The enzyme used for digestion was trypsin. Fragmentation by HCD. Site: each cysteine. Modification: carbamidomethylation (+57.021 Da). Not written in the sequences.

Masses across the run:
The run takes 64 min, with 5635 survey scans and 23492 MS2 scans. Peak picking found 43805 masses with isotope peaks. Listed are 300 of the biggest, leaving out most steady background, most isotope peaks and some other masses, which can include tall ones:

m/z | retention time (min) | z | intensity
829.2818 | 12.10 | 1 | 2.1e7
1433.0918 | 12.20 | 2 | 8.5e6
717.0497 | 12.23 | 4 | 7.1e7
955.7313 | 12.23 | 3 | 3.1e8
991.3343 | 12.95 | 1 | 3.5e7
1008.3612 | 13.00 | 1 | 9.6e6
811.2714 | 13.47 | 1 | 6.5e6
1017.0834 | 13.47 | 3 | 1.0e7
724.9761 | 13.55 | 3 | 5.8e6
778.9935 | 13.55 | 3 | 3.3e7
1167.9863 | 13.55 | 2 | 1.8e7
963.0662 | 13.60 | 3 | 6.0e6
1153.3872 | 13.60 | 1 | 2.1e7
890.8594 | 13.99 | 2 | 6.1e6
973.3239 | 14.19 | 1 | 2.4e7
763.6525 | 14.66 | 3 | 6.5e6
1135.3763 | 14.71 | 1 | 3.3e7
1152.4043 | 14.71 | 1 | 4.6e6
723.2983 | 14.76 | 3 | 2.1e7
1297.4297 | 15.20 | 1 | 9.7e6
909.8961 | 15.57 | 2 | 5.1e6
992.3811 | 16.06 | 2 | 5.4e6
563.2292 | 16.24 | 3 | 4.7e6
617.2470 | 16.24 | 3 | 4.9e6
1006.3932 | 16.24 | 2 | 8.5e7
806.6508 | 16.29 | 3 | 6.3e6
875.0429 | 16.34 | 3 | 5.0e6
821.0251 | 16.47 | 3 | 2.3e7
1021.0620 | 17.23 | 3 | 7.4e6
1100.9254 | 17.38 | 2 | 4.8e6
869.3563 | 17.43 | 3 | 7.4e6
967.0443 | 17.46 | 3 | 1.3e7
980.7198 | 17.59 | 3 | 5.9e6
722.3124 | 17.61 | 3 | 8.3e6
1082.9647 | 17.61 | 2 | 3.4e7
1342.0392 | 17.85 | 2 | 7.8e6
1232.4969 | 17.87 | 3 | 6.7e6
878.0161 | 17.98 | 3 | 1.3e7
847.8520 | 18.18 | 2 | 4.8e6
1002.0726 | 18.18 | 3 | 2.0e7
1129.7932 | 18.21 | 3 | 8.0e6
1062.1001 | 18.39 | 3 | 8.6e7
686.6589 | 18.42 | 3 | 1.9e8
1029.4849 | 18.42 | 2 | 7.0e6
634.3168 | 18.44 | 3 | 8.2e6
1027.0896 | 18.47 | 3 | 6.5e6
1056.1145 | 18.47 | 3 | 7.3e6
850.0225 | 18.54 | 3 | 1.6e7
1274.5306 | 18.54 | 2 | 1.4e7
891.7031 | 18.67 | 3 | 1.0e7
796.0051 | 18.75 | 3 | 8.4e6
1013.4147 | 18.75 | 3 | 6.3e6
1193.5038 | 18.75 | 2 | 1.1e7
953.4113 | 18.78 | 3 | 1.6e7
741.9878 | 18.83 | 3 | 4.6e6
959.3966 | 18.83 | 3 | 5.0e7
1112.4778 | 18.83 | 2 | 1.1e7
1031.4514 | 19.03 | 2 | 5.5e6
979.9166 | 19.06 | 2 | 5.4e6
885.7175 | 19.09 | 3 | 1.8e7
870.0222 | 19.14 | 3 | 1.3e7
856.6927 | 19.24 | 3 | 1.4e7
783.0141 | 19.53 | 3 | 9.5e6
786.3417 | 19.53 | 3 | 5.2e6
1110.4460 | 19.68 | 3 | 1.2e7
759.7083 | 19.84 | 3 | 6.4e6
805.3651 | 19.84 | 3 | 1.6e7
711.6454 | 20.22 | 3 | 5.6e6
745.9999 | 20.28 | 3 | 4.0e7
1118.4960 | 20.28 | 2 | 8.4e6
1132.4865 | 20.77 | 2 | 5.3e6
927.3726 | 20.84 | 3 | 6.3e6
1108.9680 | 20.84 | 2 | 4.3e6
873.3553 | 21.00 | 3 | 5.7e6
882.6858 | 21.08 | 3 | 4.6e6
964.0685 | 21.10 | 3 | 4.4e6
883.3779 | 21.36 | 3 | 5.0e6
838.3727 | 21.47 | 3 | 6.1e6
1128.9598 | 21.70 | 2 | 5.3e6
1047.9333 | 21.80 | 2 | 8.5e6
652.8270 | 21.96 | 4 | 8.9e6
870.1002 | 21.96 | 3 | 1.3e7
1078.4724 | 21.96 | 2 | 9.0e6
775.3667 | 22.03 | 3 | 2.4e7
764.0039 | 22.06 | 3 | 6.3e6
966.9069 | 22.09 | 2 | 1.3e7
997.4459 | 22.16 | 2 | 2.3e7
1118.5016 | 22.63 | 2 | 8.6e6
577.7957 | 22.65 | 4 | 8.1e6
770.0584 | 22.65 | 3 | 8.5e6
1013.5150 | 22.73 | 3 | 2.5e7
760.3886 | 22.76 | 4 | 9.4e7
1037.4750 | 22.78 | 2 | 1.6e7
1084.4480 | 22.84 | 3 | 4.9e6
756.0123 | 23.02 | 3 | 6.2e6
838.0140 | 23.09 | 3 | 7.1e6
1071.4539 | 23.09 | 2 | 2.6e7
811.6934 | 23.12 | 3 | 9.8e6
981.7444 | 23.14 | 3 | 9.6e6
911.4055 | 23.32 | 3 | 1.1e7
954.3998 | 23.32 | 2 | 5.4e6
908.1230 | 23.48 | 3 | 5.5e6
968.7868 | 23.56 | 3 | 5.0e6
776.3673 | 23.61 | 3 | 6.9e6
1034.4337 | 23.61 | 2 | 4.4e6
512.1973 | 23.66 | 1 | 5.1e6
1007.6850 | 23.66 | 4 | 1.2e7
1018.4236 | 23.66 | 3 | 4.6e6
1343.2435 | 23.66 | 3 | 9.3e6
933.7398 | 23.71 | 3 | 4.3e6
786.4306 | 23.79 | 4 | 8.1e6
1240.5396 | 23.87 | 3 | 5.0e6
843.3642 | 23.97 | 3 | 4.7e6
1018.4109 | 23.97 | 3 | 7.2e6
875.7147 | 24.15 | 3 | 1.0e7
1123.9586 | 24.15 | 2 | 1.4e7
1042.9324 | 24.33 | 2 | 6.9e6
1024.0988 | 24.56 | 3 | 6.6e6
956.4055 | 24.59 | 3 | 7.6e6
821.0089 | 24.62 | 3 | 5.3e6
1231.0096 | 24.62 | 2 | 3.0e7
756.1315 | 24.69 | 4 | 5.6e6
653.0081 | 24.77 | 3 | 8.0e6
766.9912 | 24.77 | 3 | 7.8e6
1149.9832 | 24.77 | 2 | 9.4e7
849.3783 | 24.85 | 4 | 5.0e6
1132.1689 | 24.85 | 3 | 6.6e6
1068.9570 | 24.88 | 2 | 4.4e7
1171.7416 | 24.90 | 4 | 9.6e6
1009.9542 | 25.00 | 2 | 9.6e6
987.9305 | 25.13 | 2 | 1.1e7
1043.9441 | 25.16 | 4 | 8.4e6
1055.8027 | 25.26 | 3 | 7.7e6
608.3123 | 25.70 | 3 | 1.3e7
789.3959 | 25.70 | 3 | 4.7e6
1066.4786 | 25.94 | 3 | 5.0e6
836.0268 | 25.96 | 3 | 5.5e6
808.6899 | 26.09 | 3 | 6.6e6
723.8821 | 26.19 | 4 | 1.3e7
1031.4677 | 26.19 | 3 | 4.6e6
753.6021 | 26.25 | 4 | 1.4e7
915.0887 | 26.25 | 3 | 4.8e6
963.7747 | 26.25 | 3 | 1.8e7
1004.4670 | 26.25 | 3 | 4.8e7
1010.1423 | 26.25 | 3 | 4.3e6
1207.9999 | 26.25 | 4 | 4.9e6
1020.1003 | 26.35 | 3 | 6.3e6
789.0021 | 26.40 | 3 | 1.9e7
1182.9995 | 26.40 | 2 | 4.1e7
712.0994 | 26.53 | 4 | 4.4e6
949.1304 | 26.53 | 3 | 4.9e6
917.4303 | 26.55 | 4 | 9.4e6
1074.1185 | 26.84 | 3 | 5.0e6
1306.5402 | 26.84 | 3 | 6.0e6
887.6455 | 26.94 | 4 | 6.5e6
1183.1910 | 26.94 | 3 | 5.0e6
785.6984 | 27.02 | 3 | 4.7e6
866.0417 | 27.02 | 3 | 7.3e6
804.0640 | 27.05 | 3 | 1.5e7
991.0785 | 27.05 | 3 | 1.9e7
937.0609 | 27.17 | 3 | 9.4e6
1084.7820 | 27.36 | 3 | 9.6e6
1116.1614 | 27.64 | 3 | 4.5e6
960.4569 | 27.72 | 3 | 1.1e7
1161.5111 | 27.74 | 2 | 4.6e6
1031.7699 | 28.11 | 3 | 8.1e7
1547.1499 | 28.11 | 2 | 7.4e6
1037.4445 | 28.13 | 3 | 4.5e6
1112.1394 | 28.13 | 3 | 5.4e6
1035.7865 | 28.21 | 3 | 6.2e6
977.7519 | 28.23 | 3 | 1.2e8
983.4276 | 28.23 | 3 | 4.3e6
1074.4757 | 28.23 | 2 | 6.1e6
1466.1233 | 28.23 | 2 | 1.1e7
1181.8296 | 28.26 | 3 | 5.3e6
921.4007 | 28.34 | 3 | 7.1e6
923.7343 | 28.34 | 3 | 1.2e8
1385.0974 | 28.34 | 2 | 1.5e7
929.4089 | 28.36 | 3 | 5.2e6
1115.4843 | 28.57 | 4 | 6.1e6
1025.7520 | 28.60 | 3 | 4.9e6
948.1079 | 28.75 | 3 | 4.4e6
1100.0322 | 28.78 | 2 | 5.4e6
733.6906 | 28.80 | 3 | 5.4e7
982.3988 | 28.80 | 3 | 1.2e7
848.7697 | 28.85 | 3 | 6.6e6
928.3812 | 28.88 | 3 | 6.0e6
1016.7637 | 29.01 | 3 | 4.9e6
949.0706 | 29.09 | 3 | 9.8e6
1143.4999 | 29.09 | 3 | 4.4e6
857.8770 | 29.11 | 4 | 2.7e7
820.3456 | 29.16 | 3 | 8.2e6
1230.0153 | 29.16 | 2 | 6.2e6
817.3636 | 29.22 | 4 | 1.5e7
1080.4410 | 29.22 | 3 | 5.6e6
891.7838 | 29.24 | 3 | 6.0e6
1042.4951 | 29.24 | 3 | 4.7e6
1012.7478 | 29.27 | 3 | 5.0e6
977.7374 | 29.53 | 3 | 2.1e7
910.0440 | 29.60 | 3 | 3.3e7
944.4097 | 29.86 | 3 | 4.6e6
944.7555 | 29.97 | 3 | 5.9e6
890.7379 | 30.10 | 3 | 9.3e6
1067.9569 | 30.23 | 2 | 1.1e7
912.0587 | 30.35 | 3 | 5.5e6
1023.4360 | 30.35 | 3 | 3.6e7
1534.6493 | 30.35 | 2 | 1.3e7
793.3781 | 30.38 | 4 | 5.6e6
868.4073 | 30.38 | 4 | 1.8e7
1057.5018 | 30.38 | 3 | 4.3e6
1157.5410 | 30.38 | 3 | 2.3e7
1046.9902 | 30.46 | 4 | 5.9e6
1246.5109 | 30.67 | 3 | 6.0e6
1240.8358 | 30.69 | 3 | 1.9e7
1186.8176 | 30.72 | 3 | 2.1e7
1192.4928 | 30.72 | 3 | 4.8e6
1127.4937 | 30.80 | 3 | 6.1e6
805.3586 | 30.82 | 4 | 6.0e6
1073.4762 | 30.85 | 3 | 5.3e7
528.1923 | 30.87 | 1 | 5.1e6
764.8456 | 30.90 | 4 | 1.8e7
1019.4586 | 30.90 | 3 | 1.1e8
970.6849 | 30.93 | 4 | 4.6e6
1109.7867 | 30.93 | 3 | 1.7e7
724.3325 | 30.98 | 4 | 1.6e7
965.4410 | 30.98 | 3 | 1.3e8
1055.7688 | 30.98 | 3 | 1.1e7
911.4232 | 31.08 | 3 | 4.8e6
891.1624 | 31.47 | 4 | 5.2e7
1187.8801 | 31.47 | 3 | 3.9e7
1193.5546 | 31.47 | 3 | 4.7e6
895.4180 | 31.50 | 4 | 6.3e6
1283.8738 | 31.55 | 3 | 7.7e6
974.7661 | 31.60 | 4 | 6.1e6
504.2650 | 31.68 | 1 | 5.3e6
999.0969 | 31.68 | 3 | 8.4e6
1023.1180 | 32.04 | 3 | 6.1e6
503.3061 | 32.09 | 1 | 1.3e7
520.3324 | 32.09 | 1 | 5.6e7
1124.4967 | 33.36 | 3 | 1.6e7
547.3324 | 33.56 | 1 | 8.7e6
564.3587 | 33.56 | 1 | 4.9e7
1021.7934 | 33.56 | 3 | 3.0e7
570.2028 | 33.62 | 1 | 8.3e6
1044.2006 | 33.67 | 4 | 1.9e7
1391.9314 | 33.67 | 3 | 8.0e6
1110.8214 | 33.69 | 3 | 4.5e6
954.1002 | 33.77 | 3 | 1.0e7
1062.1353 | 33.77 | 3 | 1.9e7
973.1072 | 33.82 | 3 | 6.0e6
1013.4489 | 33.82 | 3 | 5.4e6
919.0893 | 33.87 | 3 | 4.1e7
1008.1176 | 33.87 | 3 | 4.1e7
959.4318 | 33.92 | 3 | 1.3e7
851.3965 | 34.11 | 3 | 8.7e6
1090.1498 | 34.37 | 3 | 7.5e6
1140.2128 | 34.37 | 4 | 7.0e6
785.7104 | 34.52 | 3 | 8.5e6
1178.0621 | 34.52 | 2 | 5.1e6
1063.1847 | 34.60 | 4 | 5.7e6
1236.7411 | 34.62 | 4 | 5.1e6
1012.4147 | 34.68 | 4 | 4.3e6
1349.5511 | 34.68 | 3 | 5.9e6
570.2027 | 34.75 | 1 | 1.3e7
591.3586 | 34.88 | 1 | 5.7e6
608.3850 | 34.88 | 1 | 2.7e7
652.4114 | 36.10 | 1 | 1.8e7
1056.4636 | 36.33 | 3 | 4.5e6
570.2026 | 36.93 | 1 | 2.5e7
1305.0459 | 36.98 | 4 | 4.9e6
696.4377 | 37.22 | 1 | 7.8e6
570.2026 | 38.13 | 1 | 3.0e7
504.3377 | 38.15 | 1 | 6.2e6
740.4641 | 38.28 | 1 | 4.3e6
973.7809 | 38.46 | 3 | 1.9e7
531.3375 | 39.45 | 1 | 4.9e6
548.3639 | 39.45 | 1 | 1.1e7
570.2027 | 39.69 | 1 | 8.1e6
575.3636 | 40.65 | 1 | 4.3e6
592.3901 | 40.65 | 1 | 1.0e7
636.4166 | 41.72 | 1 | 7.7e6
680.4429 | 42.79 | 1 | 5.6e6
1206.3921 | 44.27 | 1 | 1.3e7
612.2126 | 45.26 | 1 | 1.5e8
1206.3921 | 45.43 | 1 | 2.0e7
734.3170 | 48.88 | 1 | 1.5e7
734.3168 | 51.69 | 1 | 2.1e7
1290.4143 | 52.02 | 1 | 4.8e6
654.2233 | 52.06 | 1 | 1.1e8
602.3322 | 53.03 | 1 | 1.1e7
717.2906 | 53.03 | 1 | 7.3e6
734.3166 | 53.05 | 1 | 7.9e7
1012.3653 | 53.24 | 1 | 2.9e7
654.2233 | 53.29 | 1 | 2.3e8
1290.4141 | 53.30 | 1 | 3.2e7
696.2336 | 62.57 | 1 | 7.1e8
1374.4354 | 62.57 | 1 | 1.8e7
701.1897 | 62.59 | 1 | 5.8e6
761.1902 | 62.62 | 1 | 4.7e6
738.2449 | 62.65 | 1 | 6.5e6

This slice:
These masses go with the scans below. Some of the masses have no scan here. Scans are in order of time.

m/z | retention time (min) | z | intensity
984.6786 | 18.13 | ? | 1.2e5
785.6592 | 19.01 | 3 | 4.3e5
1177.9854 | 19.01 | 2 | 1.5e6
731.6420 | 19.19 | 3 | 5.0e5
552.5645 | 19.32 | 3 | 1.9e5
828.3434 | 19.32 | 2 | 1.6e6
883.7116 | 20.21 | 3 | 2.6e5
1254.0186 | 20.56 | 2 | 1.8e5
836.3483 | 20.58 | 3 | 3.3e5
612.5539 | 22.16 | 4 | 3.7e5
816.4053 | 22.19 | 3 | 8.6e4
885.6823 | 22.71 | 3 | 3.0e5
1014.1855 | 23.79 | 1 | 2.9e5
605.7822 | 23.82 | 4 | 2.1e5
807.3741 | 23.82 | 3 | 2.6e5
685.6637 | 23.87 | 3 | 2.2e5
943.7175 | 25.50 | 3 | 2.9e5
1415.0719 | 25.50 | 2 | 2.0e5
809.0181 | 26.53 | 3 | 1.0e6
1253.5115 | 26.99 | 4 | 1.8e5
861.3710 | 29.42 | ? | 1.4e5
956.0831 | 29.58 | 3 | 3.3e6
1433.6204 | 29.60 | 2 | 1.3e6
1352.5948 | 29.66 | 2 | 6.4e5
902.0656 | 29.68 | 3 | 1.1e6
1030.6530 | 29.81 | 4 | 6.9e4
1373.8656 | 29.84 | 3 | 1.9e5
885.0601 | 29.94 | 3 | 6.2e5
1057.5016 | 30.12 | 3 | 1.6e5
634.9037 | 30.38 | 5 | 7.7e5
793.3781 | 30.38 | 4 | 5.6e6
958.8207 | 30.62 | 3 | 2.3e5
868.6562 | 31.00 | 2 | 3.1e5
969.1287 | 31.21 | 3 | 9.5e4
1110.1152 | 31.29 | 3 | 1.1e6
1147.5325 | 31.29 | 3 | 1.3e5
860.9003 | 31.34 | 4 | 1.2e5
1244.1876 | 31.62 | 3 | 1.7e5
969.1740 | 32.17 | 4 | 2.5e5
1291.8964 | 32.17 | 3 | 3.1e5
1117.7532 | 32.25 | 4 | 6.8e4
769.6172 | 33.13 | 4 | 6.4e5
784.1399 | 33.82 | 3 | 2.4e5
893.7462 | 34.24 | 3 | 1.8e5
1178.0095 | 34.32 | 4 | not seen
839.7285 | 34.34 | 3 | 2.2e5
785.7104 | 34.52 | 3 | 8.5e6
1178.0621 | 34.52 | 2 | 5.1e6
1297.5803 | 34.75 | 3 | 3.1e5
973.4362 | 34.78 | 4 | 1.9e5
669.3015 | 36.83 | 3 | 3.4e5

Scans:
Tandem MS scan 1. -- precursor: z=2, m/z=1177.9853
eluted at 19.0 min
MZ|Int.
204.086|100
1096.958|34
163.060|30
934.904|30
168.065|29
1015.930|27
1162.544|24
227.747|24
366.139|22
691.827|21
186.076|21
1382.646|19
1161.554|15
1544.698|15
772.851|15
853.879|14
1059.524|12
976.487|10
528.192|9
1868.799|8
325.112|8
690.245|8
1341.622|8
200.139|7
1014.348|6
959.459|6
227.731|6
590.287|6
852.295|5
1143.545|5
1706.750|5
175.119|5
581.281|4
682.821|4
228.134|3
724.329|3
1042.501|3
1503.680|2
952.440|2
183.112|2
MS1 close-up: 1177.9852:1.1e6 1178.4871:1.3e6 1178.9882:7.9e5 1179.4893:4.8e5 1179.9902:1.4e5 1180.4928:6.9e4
Peak annotations:
  175.119 y1+ +R
  228.134 b2+ +QV
  200.139 a2+
  168.065 oxonium HexNAc-2H2O
  186.076 oxonium HexNAc-H2O
  204.086 oxonium HexNAc
  366.139 oxonium HexHexNAc
  528.192 oxonium Hex2HexNAc
  590.287 Y1++
  691.827 Y2++
  772.851 Y3++
  853.879 Y4++
  934.904 Y5++
  976.487 Y0+
  1382.646 Y2+
  1544.698 Y3+
  1706.750 Y4+
  1868.799 Y5+
Best match: QVVEN[+1378.4757]MTR
Assignment confidence: strong

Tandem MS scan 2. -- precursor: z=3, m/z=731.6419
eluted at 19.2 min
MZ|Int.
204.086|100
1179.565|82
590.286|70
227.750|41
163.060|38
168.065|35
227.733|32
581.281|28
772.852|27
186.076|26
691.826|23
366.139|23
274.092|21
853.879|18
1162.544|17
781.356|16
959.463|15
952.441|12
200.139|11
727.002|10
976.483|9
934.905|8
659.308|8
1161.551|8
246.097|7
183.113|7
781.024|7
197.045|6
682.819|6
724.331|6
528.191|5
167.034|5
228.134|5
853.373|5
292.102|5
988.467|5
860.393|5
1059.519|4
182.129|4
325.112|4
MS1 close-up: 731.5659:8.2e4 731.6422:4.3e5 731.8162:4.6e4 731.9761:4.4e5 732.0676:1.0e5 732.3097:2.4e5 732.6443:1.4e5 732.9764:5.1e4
Peak annotations: none made
Best match: unassigned

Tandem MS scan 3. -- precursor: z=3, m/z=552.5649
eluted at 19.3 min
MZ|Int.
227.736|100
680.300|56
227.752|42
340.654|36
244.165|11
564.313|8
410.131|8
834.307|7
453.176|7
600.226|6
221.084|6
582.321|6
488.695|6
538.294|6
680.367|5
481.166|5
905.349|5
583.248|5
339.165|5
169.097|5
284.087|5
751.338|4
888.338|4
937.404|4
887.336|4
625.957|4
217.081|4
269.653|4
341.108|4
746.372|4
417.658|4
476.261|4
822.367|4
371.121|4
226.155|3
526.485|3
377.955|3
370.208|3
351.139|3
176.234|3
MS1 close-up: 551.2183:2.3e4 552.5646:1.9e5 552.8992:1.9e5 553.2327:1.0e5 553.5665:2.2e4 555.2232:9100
Peak annotations:
  244.165 y2+ +PK
  583.248 y5+ +ATS[+79.9663]
  680.300 y6+ +P
  340.654 y6++
  751.338 y7+ +A
  822.367 y8+ +A
  937.404 y9+ +D
  834.307 b9+
  905.349 b10+ +A
  226.155 y2-H2O+
  582.321 y6-H3PO4+
  284.087 b3-H2O+
  341.108 b4-H2O+
  600.226 b7-H2O+
  887.336 b10-H2O+
  888.338 b10-H2O+ isotope
Best match: EGDGSATTDAAPATS[+79.9663]PK
Assignment confidence: strong
Alternatives: EGDGSATTDAAPAT[+79.9663]SPK [very weak]

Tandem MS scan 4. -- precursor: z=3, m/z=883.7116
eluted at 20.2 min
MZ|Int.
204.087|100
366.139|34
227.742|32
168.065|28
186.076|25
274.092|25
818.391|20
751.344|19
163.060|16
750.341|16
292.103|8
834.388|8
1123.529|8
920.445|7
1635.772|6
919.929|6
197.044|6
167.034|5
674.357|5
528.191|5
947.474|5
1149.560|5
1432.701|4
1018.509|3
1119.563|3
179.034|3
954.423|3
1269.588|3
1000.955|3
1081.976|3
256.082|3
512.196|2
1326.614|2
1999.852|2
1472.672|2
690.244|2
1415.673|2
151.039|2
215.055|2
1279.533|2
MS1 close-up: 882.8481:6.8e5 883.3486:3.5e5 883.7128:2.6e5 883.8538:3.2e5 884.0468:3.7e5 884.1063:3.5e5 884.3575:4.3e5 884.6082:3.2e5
Peak annotations:
  674.357 y7+
  834.388 y8+ +C
  947.474 y9+ +L
  1018.509 y10+ +A
  1119.563 y11+ +T
  168.065 oxonium HexNAc-2H2O
  186.076 oxonium HexNAc-H2O
  204.087 oxonium HexNAc
  366.139 oxonium HexHexNAc
  528.191 oxonium Hex2HexNAc
  818.391 Y1++
  919.929 Y2++
  1000.955 Y3++
  1081.976 Y4++
  1432.701 Y0+
  1635.772 Y1+
Best match: ANQTALCGGGVQTR with an N-glycan of about 1216 Da, composition not settled
Assignment confidence: strong

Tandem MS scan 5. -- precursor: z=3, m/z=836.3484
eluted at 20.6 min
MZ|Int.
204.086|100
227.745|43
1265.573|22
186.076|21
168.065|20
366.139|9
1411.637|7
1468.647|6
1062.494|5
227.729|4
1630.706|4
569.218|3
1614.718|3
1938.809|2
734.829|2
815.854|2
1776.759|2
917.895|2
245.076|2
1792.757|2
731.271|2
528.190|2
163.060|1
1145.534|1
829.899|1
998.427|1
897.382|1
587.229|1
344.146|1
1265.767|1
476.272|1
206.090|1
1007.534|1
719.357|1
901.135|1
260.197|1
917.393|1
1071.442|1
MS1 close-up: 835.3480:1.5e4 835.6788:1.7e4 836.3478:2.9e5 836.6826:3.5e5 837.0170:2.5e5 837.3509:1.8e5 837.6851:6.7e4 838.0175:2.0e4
Peak annotations:
  260.197 y2+ +LK
  476.272 y4+ +TD
  719.357 y6+ +NE
  245.076 b2+ +DE
  344.146 b3+ +V
  587.229 b5+ +NE
  569.218 b5-H2O+
  168.065 oxonium HexNAc-2H2O
  186.076 oxonium HexNAc-H2O
  204.086 oxonium HexNAc
  366.139 oxonium HexHexNAc
  528.190 oxonium Hex2HexNAc
  734.829 Y2++
  815.854 Y3++
  1062.494 Y0+
  1265.573 Y1+
  1411.637 Y1+Fuc+
  1468.647 Y2+
  1614.718 Y2+Fuc+
  1630.706 Y3+
  1792.757 Y4+
Best match: DEVN[+1444.5339]ETDLK
Assignment confidence: strong

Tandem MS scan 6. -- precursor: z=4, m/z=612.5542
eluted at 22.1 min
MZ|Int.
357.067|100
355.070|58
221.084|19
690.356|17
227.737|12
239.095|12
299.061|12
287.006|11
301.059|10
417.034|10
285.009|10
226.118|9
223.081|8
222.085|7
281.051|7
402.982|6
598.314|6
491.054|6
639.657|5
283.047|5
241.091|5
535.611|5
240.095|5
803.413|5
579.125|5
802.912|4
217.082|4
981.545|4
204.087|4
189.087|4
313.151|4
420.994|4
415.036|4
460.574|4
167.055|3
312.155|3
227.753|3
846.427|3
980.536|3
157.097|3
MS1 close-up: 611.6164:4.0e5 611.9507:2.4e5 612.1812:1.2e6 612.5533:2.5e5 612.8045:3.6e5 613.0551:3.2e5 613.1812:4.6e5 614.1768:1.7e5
Peak annotations:
  598.314 y10++
  690.356 y12++ +PS
  460.574 y12+++
  802.912 y14++ +PQ
  535.611 y14+++
  846.427 y15++ +S
  639.657 y17+++ +PQ
  217.082 b2+ +DT
  312.155 b3-H2O+
  189.087 a2+
  803.413 y14++ isotope
Best match: DTLSNPQSPQPSPYNSPKPQHK
Assignment confidence: strong

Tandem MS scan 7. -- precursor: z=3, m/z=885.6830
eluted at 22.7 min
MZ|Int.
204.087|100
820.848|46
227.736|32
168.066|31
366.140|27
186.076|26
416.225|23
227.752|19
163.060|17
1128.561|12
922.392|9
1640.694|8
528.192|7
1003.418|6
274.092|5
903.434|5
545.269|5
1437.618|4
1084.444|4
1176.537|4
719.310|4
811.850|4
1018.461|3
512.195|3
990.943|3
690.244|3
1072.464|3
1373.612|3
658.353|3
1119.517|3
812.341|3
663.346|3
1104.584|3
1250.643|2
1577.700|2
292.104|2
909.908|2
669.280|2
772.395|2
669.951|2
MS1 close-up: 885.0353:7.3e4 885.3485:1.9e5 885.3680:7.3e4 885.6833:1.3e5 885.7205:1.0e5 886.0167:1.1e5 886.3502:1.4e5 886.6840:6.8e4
Peak annotations:
  416.225 y4+
  545.269 y5+ +E
  658.353 y6+ +L
  772.395 y7+ +N
  903.434 y8+ +M
  1018.461 y9+ +D
  1119.517 y10+ +T
  1176.537 y11+ +G
  168.066 oxonium HexNAc-2H2O
  186.076 oxonium HexNAc-H2O
  204.087 oxonium HexNAc
  366.140 oxonium HexHexNAc
  528.192 oxonium Hex2HexNAc
  669.280 Y3+++
  719.310 Y0++
  820.848 Y1++
  922.392 Y2++
  1003.418 Y3++
  1084.444 Y4++
  1437.618 Y0+
  1640.694 Y1+
Best match: M[+15.9949]NGTDMNLEPGSR with an N-glycan of about 1216 Da, composition not settled, taking the precursor as the M+1 isotope peak
Assignment confidence: strong

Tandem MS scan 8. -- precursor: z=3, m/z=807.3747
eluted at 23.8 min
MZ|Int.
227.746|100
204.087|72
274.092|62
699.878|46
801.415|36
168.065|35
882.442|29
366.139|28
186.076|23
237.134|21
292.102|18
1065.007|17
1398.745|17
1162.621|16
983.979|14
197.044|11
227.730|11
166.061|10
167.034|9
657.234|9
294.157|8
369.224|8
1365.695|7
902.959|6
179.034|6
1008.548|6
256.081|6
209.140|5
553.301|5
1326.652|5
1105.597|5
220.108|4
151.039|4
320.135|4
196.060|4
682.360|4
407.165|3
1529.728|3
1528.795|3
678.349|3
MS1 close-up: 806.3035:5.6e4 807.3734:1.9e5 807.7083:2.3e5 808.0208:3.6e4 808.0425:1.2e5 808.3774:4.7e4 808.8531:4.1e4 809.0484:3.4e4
Peak annotations: none made
Best match: no reliable match

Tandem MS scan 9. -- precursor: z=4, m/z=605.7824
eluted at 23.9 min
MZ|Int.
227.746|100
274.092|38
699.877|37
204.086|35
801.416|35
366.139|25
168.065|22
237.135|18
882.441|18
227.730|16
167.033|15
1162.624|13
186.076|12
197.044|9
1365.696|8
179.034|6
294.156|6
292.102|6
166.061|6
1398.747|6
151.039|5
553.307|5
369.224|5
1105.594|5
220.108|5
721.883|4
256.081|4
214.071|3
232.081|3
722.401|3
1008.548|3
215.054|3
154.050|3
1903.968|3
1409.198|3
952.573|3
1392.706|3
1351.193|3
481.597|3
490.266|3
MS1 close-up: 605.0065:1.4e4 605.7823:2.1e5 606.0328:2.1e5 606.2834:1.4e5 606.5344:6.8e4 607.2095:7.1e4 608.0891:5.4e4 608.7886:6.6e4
Peak annotations: none made
Best match: none found

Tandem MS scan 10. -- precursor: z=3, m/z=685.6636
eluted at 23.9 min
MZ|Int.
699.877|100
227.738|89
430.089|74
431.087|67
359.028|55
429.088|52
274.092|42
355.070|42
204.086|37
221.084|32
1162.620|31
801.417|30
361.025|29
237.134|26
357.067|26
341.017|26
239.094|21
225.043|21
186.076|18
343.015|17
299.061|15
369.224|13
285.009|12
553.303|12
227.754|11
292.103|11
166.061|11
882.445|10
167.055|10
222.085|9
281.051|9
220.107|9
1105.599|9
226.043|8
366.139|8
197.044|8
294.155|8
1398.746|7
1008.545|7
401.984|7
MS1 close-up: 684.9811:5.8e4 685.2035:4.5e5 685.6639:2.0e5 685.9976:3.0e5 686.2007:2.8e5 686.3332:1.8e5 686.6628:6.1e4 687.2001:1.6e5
Peak annotations: none made
Best match: none found

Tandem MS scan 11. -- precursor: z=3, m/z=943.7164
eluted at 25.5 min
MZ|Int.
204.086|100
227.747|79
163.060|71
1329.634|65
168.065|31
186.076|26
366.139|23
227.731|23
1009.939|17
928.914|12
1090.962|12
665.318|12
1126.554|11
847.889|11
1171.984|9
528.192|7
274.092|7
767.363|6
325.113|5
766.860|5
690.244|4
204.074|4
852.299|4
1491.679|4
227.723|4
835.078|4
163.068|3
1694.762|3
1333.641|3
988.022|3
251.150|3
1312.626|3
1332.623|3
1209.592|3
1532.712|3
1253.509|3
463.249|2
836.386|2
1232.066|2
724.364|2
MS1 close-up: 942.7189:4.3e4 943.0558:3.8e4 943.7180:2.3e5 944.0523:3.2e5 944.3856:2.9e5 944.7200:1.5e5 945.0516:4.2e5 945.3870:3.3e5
Peak annotations:
  463.249 y5+
  724.364 y7+ +FN
  836.386 b8+
  168.065 oxonium HexNAc-2H2O
  186.076 oxonium HexNAc-H2O
  204.086 oxonium HexNAc
  366.139 oxonium HexHexNAc
  528.192 oxonium Hex2HexNAc
  665.318 Y1++
  766.860 Y2++
  847.889 Y3++
  928.914 Y4++
  1009.939 Y5++
  1126.554 Y0+
  1329.634 Y1+
  1532.712 Y2+
  1694.762 Y3+
  767.363 Y2++ isotope
Best match: MLSAFNATSGK plus an N-glycan near 1703 Da; its composition is open
Assignment confidence: strong

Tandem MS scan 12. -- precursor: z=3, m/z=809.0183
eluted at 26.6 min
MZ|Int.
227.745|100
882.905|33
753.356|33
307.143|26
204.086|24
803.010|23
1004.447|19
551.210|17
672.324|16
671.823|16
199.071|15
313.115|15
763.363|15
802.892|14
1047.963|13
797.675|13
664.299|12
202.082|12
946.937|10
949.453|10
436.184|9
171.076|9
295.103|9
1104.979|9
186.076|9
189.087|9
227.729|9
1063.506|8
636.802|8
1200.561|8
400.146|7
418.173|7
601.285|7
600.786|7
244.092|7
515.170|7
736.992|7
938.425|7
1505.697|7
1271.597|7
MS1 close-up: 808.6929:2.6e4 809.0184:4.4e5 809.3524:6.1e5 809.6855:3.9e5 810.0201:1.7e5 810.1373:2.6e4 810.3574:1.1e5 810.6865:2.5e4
Peak annotations:
  307.143 y2+ +CK
  436.184 y3+ +E
  551.210 y4+ +D
  664.299 y5+ +I
  763.363 y6+ +V
  949.453 y8+ +SV
  1063.506 y9+ +N
  1200.561 y10+ +H
  600.786 y10++
  1271.597 y11+ +A
  671.823 y12++ +A
  1505.697 y13+ +Y
  753.356 y13++
  802.892 y14++ +V
  882.905 y15++ +C
  946.937 y16++ +Q
  1004.447 y17++ +N[+0.9840]
  1047.963 y18++ +S
  1104.979 y19++ +N
  736.992 y19+++
  418.173 y3-H2O+
  938.425 y16-NH3++
  199.071 b2-H2O+
  313.115 b3-H2O+
  400.146 b4-H2O+
  515.170 b5-H2O+
  189.087 a2+
  803.010 precursor-H2O+++
  202.082 int SN
  244.092 int N[+0.9840]Q
  601.285 y10++ isotope
  672.324 y12++ isotope
Best match: ESNSN[+0.9840]QCVYAAHNSVVIDECK
Assignment confidence: very strong

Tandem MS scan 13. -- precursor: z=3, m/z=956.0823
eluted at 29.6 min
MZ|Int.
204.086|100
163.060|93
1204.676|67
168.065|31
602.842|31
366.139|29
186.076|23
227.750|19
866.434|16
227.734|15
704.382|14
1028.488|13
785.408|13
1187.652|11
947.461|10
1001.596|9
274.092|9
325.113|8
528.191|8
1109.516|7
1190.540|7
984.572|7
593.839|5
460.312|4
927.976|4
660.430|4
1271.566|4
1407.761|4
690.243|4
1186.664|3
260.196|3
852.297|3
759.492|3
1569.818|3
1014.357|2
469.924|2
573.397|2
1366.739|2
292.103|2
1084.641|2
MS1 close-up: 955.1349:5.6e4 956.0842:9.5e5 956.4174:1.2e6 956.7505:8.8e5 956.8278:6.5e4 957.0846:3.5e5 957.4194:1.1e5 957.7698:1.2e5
Peak annotations:
  260.196 y2+ +LK
  460.312 y4+ +SI
  573.397 y5+ +L
  660.430 y6+ +S
  759.492 y7+ +V
  168.065 oxonium HexNAc-2H2O
  186.076 oxonium HexNAc-H2O
  204.086 oxonium HexNAc
  366.139 oxonium HexHexNAc
  469.924 Y2+++
  528.191 oxonium Hex2HexNAc
  602.842 Y1++
  704.382 Y2++
  785.408 Y3++
  866.434 Y4++
  947.461 Y5++
  1001.596 Y0+
  1204.676 Y1+
  1407.761 Y2+
  1569.818 Y3+
Best match: QNVSLSILK plus an N-glycan near 1865 Da; its composition is open
Assignment confidence: strong

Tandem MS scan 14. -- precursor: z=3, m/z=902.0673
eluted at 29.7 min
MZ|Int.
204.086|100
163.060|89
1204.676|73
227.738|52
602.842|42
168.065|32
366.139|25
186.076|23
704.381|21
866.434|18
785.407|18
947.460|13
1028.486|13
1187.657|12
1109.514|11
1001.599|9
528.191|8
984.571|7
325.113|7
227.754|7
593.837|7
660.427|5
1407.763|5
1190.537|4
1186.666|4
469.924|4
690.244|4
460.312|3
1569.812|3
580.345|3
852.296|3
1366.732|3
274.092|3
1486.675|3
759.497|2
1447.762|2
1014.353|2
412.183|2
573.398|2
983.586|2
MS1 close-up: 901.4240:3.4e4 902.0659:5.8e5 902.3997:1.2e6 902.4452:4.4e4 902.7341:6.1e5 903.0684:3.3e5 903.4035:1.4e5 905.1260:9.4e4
Peak annotations:
  460.312 y4+
  573.398 y5+ +L
  660.427 y6+ +S
  759.497 y7+ +V
  412.183 b4-NH3+
  168.065 oxonium HexNAc-2H2O
  186.076 oxonium HexNAc-H2O
  204.086 oxonium HexNAc
  366.139 oxonium HexHexNAc
  469.924 Y2+++
  528.191 oxonium Hex2HexNAc
  602.842 Y1++
  704.381 Y2++
  785.407 Y3++
  866.434 Y4++
  947.460 Y5++
  1001.599 Y0+
  1204.676 Y1+
  1407.763 Y2+
  1569.812 Y3+
Best match: QN[+1702.5813]VSLSILK
Assignment confidence: strong

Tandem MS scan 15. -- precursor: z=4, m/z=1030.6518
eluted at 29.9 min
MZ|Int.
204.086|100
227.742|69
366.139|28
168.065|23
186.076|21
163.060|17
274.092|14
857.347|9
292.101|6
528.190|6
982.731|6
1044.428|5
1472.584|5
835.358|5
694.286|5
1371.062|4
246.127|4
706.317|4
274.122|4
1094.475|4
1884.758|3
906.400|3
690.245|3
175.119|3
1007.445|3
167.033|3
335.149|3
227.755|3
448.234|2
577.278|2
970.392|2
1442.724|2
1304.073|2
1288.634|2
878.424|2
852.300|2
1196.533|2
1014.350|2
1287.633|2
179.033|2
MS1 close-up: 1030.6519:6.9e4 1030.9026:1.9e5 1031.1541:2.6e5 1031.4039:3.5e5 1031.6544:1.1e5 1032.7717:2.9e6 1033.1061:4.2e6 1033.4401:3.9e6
Peak annotations:
  175.119 y1+ +R
  335.149 y2+ +C
  448.234 y3+ +L
  577.278 y4+ +E
  706.317 y5+ +E
  835.358 y6+ +E
  906.400 y7+ +A
  1007.445 y8+ +T
  1094.475 y9+ +S
  1884.758 y17+
  274.122 b2+ +CL
  694.286 b6+
  857.347 b7+ +Y
  246.127 a2+
  168.065 oxonium HexNAc-2H2O
  186.076 oxonium HexNAc-H2O
  204.086 oxonium HexNAc
  366.139 oxonium HexHexNAc
  528.190 oxonium Hex2HexNAc
  1371.062 Y0++
  1472.584 Y1++
Best match: CLYGEAYPSCSSGNTSTAEEELCR with an N-glycan of about 1378 Da, composition not settled
Assignment confidence: strong

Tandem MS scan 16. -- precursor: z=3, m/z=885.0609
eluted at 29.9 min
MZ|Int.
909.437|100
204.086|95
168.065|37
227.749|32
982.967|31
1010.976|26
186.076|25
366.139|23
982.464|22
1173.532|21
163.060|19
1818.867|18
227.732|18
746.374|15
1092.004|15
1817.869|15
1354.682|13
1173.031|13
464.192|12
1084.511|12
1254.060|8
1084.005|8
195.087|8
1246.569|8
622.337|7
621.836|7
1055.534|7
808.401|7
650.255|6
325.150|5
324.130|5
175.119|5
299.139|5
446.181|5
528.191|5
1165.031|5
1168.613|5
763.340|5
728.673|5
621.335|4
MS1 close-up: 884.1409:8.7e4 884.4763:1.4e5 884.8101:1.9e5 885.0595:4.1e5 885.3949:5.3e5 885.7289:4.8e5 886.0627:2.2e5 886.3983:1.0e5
Peak annotations:
  175.119 y1+ +R
  464.192 b3+ +YYH
  650.255 b5+ +GE
  763.340 b6+ +L
  446.181 b3-H2O+
  299.139 a2+
  168.065 oxonium HexNAc-2H2O
  186.076 oxonium HexNAc-H2O
  204.086 oxonium HexNAc
  366.139 oxonium HexHexNAc
  528.191 oxonium Hex2HexNAc
  909.437 Y1++
  982.464 Y1+Fuc++
  1010.976 Y2++
  1084.005 Y2+Fuc++
  1092.004 Y3++
  1173.031 Y4++
  1254.060 Y5++
  1817.869 Y1+
  195.087 int HG
  324.130 int HGE
  982.967 Y1+Fuc++ isotope
  1084.511 Y2+Fuc++ isotope
  1173.532 Y4++ isotope
  1818.867 Y1+ isotope
Best match: YYHGELSYLN[+1038.3751]VTR
Assignment confidence: strong

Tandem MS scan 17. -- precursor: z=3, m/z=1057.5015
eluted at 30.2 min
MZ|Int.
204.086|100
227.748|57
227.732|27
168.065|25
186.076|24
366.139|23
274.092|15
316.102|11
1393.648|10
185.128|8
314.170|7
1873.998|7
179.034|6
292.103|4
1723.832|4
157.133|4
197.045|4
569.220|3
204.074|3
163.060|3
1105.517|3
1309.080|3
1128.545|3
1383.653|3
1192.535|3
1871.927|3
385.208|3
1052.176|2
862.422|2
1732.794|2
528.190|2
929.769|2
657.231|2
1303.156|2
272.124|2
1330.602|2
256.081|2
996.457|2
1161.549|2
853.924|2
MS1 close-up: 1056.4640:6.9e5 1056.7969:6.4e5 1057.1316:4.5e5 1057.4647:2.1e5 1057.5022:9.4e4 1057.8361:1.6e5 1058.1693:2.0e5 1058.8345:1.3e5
Peak annotations:
  1105.517 y11+
  1192.535 y12+ +S
  1732.794 y18+
  1128.545 y23++
  1393.648 y28++
  185.128 b2+ +LA
  314.170 b3+ +E
  385.208 b4+ +A
  157.133 a2+
Best match: LAEAPSCSVSISHVGPIADSSPAGSSSQSQEK
Assignment confidence: weak

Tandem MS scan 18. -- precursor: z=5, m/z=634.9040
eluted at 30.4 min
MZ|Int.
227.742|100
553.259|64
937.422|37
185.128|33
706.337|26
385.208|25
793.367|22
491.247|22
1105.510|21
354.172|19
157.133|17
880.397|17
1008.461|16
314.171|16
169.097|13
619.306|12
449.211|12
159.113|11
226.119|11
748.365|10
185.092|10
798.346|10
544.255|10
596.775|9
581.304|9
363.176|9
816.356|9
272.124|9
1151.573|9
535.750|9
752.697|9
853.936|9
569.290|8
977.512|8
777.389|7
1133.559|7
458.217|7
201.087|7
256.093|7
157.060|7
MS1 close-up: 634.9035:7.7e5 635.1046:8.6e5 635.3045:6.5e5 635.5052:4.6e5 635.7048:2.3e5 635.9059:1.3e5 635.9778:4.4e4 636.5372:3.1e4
Peak annotations:
  491.247 y4+
  619.306 y5+ +Q
  706.337 y6+ +S
  793.367 y7+ +S
  880.397 y8+ +S
  937.422 y9+ +G
  1008.461 y10+ +A
  1105.510 y11+ +P
  553.259 y11++
  596.775 y12++ +S
  752.697 y23+++
  185.128 b2+ +LA
  314.171 b3+ +E
  385.208 b4+ +A
  569.290 b6+ +PS
  816.356 b8+ +CS
  748.365 b15++
  544.255 y11-H2O++
  798.346 b8-H2O+
  157.133 a2+
  169.097 int AP
  185.092 int PS
  201.087 int AE
  226.119 int PAG
  272.124 int AEA
Best match: LAEAPSCSVSISHVGPIADSSPAGSSSQSQEK
Assignment confidence: very strong

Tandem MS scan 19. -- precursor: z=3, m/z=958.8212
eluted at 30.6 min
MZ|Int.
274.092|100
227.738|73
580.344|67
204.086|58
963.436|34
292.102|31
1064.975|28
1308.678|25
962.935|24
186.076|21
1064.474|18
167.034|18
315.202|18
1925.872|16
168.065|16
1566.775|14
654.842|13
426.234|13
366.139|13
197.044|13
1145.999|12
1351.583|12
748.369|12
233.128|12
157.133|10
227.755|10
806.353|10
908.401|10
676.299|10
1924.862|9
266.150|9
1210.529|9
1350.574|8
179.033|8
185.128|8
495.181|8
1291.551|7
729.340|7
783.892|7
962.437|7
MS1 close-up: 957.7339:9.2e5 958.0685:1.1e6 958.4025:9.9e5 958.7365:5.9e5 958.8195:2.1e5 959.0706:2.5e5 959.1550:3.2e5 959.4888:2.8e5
Peak annotations:
  315.202 y3+ +PAK
  580.344 y6+ +PPA
  1308.678 y14+
  654.842 y14++
  426.234 b5+
  1566.775 b18+
Best match: LGSPAPATGASGQASELAPSTADSAVPPAPAK
Assignment confidence: weak

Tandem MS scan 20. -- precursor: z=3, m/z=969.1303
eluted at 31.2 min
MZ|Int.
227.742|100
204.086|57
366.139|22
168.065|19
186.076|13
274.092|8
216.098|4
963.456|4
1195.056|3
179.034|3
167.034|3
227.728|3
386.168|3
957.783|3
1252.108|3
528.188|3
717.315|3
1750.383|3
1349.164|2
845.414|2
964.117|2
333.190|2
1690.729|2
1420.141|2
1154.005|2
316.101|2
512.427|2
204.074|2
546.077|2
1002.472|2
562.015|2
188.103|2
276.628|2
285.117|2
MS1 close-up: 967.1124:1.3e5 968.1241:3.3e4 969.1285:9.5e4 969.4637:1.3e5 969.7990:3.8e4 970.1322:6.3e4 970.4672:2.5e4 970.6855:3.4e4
Peak annotations:
  333.190 y2+ +WK
  717.315 y6+
  845.414 y7+ +K
  1195.056 y22++
  216.098 b2+ +NT
  285.117 b3-H2O+
  386.168 b4-H2O+
  188.103 a2+
  963.456 precursor-NH3+++
Best match: NTSTINNGTQQQAQSMAATIKPGDDWK
Assignment confidence: weak

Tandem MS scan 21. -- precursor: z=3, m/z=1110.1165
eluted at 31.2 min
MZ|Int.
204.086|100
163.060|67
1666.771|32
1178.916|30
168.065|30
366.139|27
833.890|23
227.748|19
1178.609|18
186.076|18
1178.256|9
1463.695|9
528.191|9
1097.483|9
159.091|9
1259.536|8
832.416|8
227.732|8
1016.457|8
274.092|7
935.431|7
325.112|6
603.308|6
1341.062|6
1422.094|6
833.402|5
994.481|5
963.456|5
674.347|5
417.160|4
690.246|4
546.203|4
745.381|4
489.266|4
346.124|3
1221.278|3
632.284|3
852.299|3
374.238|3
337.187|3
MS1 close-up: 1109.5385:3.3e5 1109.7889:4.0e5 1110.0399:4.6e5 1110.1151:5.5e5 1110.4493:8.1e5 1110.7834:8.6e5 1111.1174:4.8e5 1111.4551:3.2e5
Peak annotations: none made
Best match: no confident match

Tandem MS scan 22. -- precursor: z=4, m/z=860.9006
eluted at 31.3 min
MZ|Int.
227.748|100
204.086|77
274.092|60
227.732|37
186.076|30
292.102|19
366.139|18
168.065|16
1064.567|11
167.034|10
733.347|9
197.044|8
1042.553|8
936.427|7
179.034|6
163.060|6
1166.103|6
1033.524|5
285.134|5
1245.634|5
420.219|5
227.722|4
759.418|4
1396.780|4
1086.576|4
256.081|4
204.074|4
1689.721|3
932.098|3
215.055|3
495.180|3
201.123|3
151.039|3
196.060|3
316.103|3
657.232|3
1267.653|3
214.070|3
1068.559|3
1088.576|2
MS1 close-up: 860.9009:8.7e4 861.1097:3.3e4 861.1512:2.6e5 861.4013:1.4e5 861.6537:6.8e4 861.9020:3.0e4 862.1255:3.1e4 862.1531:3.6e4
Peak annotations: none made
Best match: no confident match

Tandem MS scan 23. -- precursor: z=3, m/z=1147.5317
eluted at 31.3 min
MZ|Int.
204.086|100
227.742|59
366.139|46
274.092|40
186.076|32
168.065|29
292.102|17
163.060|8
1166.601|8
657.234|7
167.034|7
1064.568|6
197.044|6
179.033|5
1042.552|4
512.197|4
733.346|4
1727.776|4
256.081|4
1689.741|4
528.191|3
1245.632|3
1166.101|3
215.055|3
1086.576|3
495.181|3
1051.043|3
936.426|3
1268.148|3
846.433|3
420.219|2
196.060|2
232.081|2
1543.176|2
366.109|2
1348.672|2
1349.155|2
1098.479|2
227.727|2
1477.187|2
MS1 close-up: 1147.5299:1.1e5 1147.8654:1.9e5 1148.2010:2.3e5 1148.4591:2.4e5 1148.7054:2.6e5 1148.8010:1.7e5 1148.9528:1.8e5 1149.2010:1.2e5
Peak annotations: none made
Best match: unknown

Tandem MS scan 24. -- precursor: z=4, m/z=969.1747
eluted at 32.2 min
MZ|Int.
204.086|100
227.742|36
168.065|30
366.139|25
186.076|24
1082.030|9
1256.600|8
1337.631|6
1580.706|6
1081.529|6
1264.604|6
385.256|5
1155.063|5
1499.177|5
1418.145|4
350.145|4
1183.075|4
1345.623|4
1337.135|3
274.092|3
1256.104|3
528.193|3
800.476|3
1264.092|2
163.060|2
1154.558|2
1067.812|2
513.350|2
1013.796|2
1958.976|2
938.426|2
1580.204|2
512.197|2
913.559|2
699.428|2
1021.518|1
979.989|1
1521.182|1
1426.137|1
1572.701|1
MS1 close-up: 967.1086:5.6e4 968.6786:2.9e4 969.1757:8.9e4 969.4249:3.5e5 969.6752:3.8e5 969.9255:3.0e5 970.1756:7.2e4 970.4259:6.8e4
Peak annotations:
  385.256 y3+ +PLR
  513.350 y4+ +K
  699.428 y5+ +W
  800.476 y6+ +T
  913.559 y7+ +I
  168.065 oxonium HexNAc-2H2O
  186.076 oxonium HexNAc-H2O
  204.086 oxonium HexNAc
  366.139 oxonium HexHexNAc
  512.197 oxonium HexHexNAcFuc
  528.193 oxonium Hex2HexNAc
  979.989 Y0++
  1081.529 Y1++
  1154.558 Y1+Fuc++
  1183.075 Y2++
  1256.104 Y2+Fuc++
  1264.092 Y3++
  1426.137 Y5++
  1958.976 Y0+
  1082.030 Y1++ isotope
  1155.063 Y1+Fuc++ isotope
  1256.600 Y2+Fuc++ isotope
  1264.604 Y3++ isotope
Best match: GEGNETNNMVITWKPLR carrying about 1915 Da of N-glycan of unsettled composition
Assignment confidence: strong

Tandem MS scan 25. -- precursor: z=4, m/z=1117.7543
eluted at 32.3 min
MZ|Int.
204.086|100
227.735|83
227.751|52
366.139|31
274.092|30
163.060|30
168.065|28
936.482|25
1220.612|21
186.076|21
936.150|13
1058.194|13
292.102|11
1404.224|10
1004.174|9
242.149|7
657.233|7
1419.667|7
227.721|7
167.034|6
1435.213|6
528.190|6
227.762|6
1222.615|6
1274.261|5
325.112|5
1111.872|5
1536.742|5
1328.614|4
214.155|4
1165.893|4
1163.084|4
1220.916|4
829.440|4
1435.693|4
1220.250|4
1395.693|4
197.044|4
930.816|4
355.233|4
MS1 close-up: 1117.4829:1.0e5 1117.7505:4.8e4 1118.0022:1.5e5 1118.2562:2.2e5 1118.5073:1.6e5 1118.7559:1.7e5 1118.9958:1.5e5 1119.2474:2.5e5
Peak annotations: none made
Best match: no confident match

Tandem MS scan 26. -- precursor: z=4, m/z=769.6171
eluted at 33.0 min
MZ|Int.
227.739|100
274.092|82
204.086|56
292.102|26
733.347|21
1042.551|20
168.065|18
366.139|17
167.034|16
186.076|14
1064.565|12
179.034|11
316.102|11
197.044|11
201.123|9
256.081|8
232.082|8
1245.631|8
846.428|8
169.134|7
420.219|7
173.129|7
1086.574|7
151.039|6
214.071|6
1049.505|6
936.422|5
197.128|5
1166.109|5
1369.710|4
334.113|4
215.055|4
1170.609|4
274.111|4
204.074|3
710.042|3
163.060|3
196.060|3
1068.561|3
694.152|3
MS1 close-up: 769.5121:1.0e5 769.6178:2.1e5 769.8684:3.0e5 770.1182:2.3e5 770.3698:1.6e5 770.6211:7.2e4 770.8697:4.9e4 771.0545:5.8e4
Peak annotations: none made
Best match: none found

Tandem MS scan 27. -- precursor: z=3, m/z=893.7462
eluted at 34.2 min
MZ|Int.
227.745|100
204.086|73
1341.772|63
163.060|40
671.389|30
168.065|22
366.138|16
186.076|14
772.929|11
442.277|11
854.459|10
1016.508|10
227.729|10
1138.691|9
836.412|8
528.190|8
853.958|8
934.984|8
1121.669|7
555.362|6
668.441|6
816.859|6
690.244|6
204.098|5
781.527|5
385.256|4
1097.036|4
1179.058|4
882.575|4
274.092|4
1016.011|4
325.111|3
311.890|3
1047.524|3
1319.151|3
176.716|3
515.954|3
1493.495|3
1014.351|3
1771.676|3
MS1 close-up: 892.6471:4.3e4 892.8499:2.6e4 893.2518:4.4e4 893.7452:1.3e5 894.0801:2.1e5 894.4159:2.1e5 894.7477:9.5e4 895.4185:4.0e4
Peak annotations:
  385.256 y3+ +PLR
  442.277 y4+ +G
  555.362 y5+ +L
  668.441 y6+ +L
  781.527 y7+ +L
  882.575 y8+ +T
  168.065 oxonium HexNAc-2H2O
  186.076 oxonium HexNAc-H2O
  204.086 oxonium HexNAc
  366.138 oxonium HexHexNAc
  528.190 oxonium Hex2HexNAc
  671.389 Y1++
  772.929 Y2++
  853.958 Y3++
  934.984 Y4++
  1016.011 Y5++
  1138.691 Y0+
  1341.772 Y1+
  854.459 Y3++ isotope
Best match: AN[+1540.5285]ATLLLGPLR
Assignment confidence: strong

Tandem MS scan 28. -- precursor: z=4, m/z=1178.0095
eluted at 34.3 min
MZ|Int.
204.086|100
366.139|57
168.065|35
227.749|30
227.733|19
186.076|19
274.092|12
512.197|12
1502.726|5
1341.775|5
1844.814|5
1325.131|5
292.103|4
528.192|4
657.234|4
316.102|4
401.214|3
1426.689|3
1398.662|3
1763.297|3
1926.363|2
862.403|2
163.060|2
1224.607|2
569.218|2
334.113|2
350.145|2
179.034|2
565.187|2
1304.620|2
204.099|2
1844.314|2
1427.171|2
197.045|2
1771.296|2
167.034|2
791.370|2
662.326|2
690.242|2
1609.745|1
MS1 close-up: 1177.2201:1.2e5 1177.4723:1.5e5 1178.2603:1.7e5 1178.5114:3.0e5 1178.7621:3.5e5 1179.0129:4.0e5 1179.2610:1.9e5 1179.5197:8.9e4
Peak annotations:
  401.214 y3+ +PER
  662.326 y5+ +FN
  791.370 y6+ +E
  862.403 y7+ +A
  1304.620 y11+
  1502.726 y13+ +PT
  168.065 oxonium HexNAc-2H2O
  186.076 oxonium HexNAc-H2O
  204.086 oxonium HexNAc
  274.092 oxonium NeuAc-H2O
  292.103 oxonium NeuAc
  366.139 oxonium HexHexNAc
  512.197 oxonium HexHexNAcFuc
  528.192 oxonium Hex2HexNAc
  657.234 oxonium HexHexNAcNeuAc
  1325.131 Y1++
  1426.689 Y2++
Best match: SDVLN[+2262.8143]TSLNPTSQQVAEFNPER
Assignment confidence: strong

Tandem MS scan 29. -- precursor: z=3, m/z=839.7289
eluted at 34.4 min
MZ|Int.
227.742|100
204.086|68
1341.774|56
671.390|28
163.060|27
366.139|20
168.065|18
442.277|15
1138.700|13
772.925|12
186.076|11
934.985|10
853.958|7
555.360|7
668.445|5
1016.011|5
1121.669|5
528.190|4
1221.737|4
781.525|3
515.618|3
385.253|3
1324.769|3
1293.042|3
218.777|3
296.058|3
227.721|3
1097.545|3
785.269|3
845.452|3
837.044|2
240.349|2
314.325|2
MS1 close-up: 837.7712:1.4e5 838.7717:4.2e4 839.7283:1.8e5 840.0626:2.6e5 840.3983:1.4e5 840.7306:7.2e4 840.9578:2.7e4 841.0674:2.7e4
Peak annotations:
  385.253 y3+ +PLR
  442.277 y4+ +G
  555.360 y5+ +L
  668.445 y6+ +L
  781.525 y7+ +L
  168.065 oxonium HexNAc-2H2O
  186.076 oxonium HexNAc-H2O
  204.086 oxonium HexNAc
  366.139 oxonium HexHexNAc
  515.618 Y2+++
  528.190 oxonium Hex2HexNAc
  671.390 Y1++
  772.925 Y2++
  853.958 Y3++
  934.985 Y4++
  1016.011 Y5++
  1138.700 Y0+
  1341.774 Y1+
Best match: AN[+1378.4757]ATLLLGPLR
Assignment confidence: strong

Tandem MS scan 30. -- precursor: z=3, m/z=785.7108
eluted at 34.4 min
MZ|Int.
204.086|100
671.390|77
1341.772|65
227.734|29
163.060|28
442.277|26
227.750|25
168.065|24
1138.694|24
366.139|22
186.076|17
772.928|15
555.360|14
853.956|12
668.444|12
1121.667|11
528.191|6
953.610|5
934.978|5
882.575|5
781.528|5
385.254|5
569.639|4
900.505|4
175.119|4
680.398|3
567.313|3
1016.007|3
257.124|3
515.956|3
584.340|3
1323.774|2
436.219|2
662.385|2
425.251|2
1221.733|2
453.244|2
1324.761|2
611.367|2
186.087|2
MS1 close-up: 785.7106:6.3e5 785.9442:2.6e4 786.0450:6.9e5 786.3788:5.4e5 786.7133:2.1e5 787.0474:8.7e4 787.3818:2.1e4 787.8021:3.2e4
Peak annotations:
  175.119 y1+ +R
  385.254 y3+ +PL
  442.277 y4+ +G
  555.360 y5+ +L
  668.444 y6+ +L
  781.528 y7+ +L
  882.575 y8+ +T
  953.610 y9+ +A
  186.087 b2+ +AN
  257.124 b3+ +A
  584.340 b6+ +TLL
  425.251 y4-NH3+
  453.244 b5-H2O+
  567.313 b6-NH3+
  680.398 b7-NH3+
  168.065 oxonium HexNAc-2H2O
  186.076 oxonium HexNAc-H2O
  204.086 oxonium HexNAc
  366.139 oxonium HexHexNAc
  528.191 oxonium Hex2HexNAc
  569.639 Y3+++
  671.390 Y1++
  772.928 Y2++
  853.956 Y3++
  934.978 Y4++
  1016.007 Y5++
  1138.694 Y0+
  1341.772 Y1+
Best match: AN[+1216.4229]ATLLLGPLR
Assignment confidence: strong

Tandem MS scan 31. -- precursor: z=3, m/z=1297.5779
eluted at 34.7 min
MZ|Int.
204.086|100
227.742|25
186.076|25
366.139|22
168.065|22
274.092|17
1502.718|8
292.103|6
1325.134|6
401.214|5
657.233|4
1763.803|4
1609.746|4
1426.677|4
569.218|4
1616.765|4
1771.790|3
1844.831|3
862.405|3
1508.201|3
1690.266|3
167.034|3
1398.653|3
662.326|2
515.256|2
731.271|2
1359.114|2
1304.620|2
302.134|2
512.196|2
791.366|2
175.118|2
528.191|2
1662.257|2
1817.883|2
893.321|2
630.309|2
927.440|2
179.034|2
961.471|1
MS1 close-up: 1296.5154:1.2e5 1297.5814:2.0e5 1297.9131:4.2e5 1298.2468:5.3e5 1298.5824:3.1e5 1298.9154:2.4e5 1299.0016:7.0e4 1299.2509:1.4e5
Peak annotations:
  175.118 y1+ +R
  401.214 y3+ +PE
  515.256 y4+ +N
  662.326 y5+ +F
  791.366 y6+ +E
  862.405 y7+ +A
  961.471 y8+ +V
  1304.620 y11+ +SQQ
  1502.718 y13+ +PT
  1616.765 y14+ +N
  302.134 b3+ +SDV
  630.309 b6+ +LNT
  927.440 b9-NH3+
  168.065 oxonium HexNAc-2H2O
  186.076 oxonium HexNAc-H2O
  204.086 oxonium HexNAc
  366.139 oxonium HexHexNAc
  512.196 oxonium HexHexNAcFuc
  528.191 oxonium Hex2HexNAc
  1325.134 Y1++
  1426.677 Y2++
Best match: SDVLNTSLNPTSQQVAEFNPER plus an N-glycan near 1445 Da; its composition is open
Assignment confidence: strong

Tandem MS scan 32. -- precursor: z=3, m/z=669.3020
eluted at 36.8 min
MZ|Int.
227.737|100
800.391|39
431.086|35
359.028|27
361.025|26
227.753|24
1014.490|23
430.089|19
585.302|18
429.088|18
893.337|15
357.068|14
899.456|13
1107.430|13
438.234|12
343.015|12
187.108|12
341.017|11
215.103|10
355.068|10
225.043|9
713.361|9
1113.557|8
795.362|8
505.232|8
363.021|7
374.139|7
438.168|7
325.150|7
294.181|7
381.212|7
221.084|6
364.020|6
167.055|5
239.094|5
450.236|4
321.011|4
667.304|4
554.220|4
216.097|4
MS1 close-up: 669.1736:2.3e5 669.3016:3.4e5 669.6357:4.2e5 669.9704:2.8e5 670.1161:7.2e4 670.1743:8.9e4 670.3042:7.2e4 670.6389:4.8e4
Peak annotations: none made
Best match: no reliable match

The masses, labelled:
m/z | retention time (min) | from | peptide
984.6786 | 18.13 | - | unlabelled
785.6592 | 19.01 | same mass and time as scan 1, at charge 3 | QVVEN[+1378.4757]MTR
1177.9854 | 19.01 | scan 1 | QVVEN[+1378.4757]MTR
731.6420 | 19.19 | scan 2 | unlabelled
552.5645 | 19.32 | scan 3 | EGDGSATTDAAPATS[+79.9663]PK (site uncertain)
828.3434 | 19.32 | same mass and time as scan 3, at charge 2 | EGDGSATTDAAPATS[+79.9663]PK (site uncertain)
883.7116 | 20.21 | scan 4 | ANQTALCGGGVQTR plus an N-glycan near 1216 Da; its composition is open
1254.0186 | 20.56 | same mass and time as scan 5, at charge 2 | DEVN[+1444.5339]ETDLK
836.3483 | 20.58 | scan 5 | DEVN[+1444.5339]ETDLK
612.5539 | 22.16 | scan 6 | DTLSNPQSPQPSPYNSPKPQHK
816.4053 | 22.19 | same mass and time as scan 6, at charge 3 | DTLSNPQSPQPSPYNSPKPQHK
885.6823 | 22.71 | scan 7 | M[+15.9949]NGTDMNLEPGSR carrying about 1216 Da of N-glycan of unsettled composition, taking the precursor as the M+1 isotope peak
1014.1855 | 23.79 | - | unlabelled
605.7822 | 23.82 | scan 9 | unlabelled
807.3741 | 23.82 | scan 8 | unlabelled
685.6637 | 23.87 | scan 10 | unlabelled
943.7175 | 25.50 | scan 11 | MLSAFNATSGK carrying about 1703 Da of N-glycan of unsettled composition
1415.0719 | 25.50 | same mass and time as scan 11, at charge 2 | MLSAFNATSGK with an N-glycan of about 1703 Da, composition not settled
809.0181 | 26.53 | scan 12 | ESNSN[+0.9840]QCVYAAHNSVVIDECK
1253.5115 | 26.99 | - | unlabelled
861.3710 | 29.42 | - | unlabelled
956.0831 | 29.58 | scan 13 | QNVSLSILK plus an N-glycan near 1865 Da; its composition is open
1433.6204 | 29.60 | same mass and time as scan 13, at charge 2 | QNVSLSILK with an N-glycan of about 1865 Da, composition not settled
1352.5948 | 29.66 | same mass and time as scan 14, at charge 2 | QN[+1702.5813]VSLSILK
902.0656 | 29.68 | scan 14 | QN[+1702.5813]VSLSILK
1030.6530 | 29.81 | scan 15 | CLYGEAYPSCSSGNTSTAEEELCR with an N-glycan of about 1378 Da, composition not settled
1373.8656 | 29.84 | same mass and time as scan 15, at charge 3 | CLYGEAYPSCSSGNTSTAEEELCR carrying about 1378 Da of N-glycan of unsettled composition
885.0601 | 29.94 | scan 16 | YYHGELSYLN[+1038.3751]VTR
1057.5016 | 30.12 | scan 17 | LAEAPSCSVSISHVGPIADSSPAGSSSQSQEK (uncertain)
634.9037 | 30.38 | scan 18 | LAEAPSCSVSISHVGPIADSSPAGSSSQSQEK
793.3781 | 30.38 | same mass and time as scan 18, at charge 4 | LAEAPSCSVSISHVGPIADSSPAGSSSQSQEK
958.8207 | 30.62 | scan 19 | LGSPAPATGASGQASELAPSTADSAVPPAPAK (uncertain)
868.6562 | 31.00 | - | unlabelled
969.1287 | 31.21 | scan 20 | NTSTINNGTQQQAQSMAATIKPGDDWK (uncertain)
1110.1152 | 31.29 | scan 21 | unlabelled
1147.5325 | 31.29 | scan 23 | unlabelled
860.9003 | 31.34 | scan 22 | unlabelled
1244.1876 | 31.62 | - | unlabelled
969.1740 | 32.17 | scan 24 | GEGNETNNMVITWKPLR with an N-glycan of about 1915 Da, composition not settled
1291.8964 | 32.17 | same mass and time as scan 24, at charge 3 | GEGNETNNMVITWKPLR carrying about 1915 Da of N-glycan of unsettled composition
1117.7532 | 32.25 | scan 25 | unlabelled
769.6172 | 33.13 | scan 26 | unlabelled
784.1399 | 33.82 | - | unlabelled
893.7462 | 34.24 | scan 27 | AN[+1540.5285]ATLLLGPLR
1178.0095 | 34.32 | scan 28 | SDVLN[+2262.8143]TSLNPTSQQVAEFNPER
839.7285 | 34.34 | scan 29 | AN[+1378.4757]ATLLLGPLR
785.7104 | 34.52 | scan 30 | AN[+1216.4229]ATLLLGPLR
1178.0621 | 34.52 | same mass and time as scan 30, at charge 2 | AN[+1216.4229]ATLLLGPLR
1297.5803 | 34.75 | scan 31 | SDVLNTSLNPTSQQVAEFNPER carrying about 1445 Da of N-glycan of unsettled composition
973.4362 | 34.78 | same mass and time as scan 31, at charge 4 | SDVLNTSLNPTSQQVAEFNPER with an N-glycan of about 1445 Da, composition not settled
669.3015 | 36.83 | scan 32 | unlabelled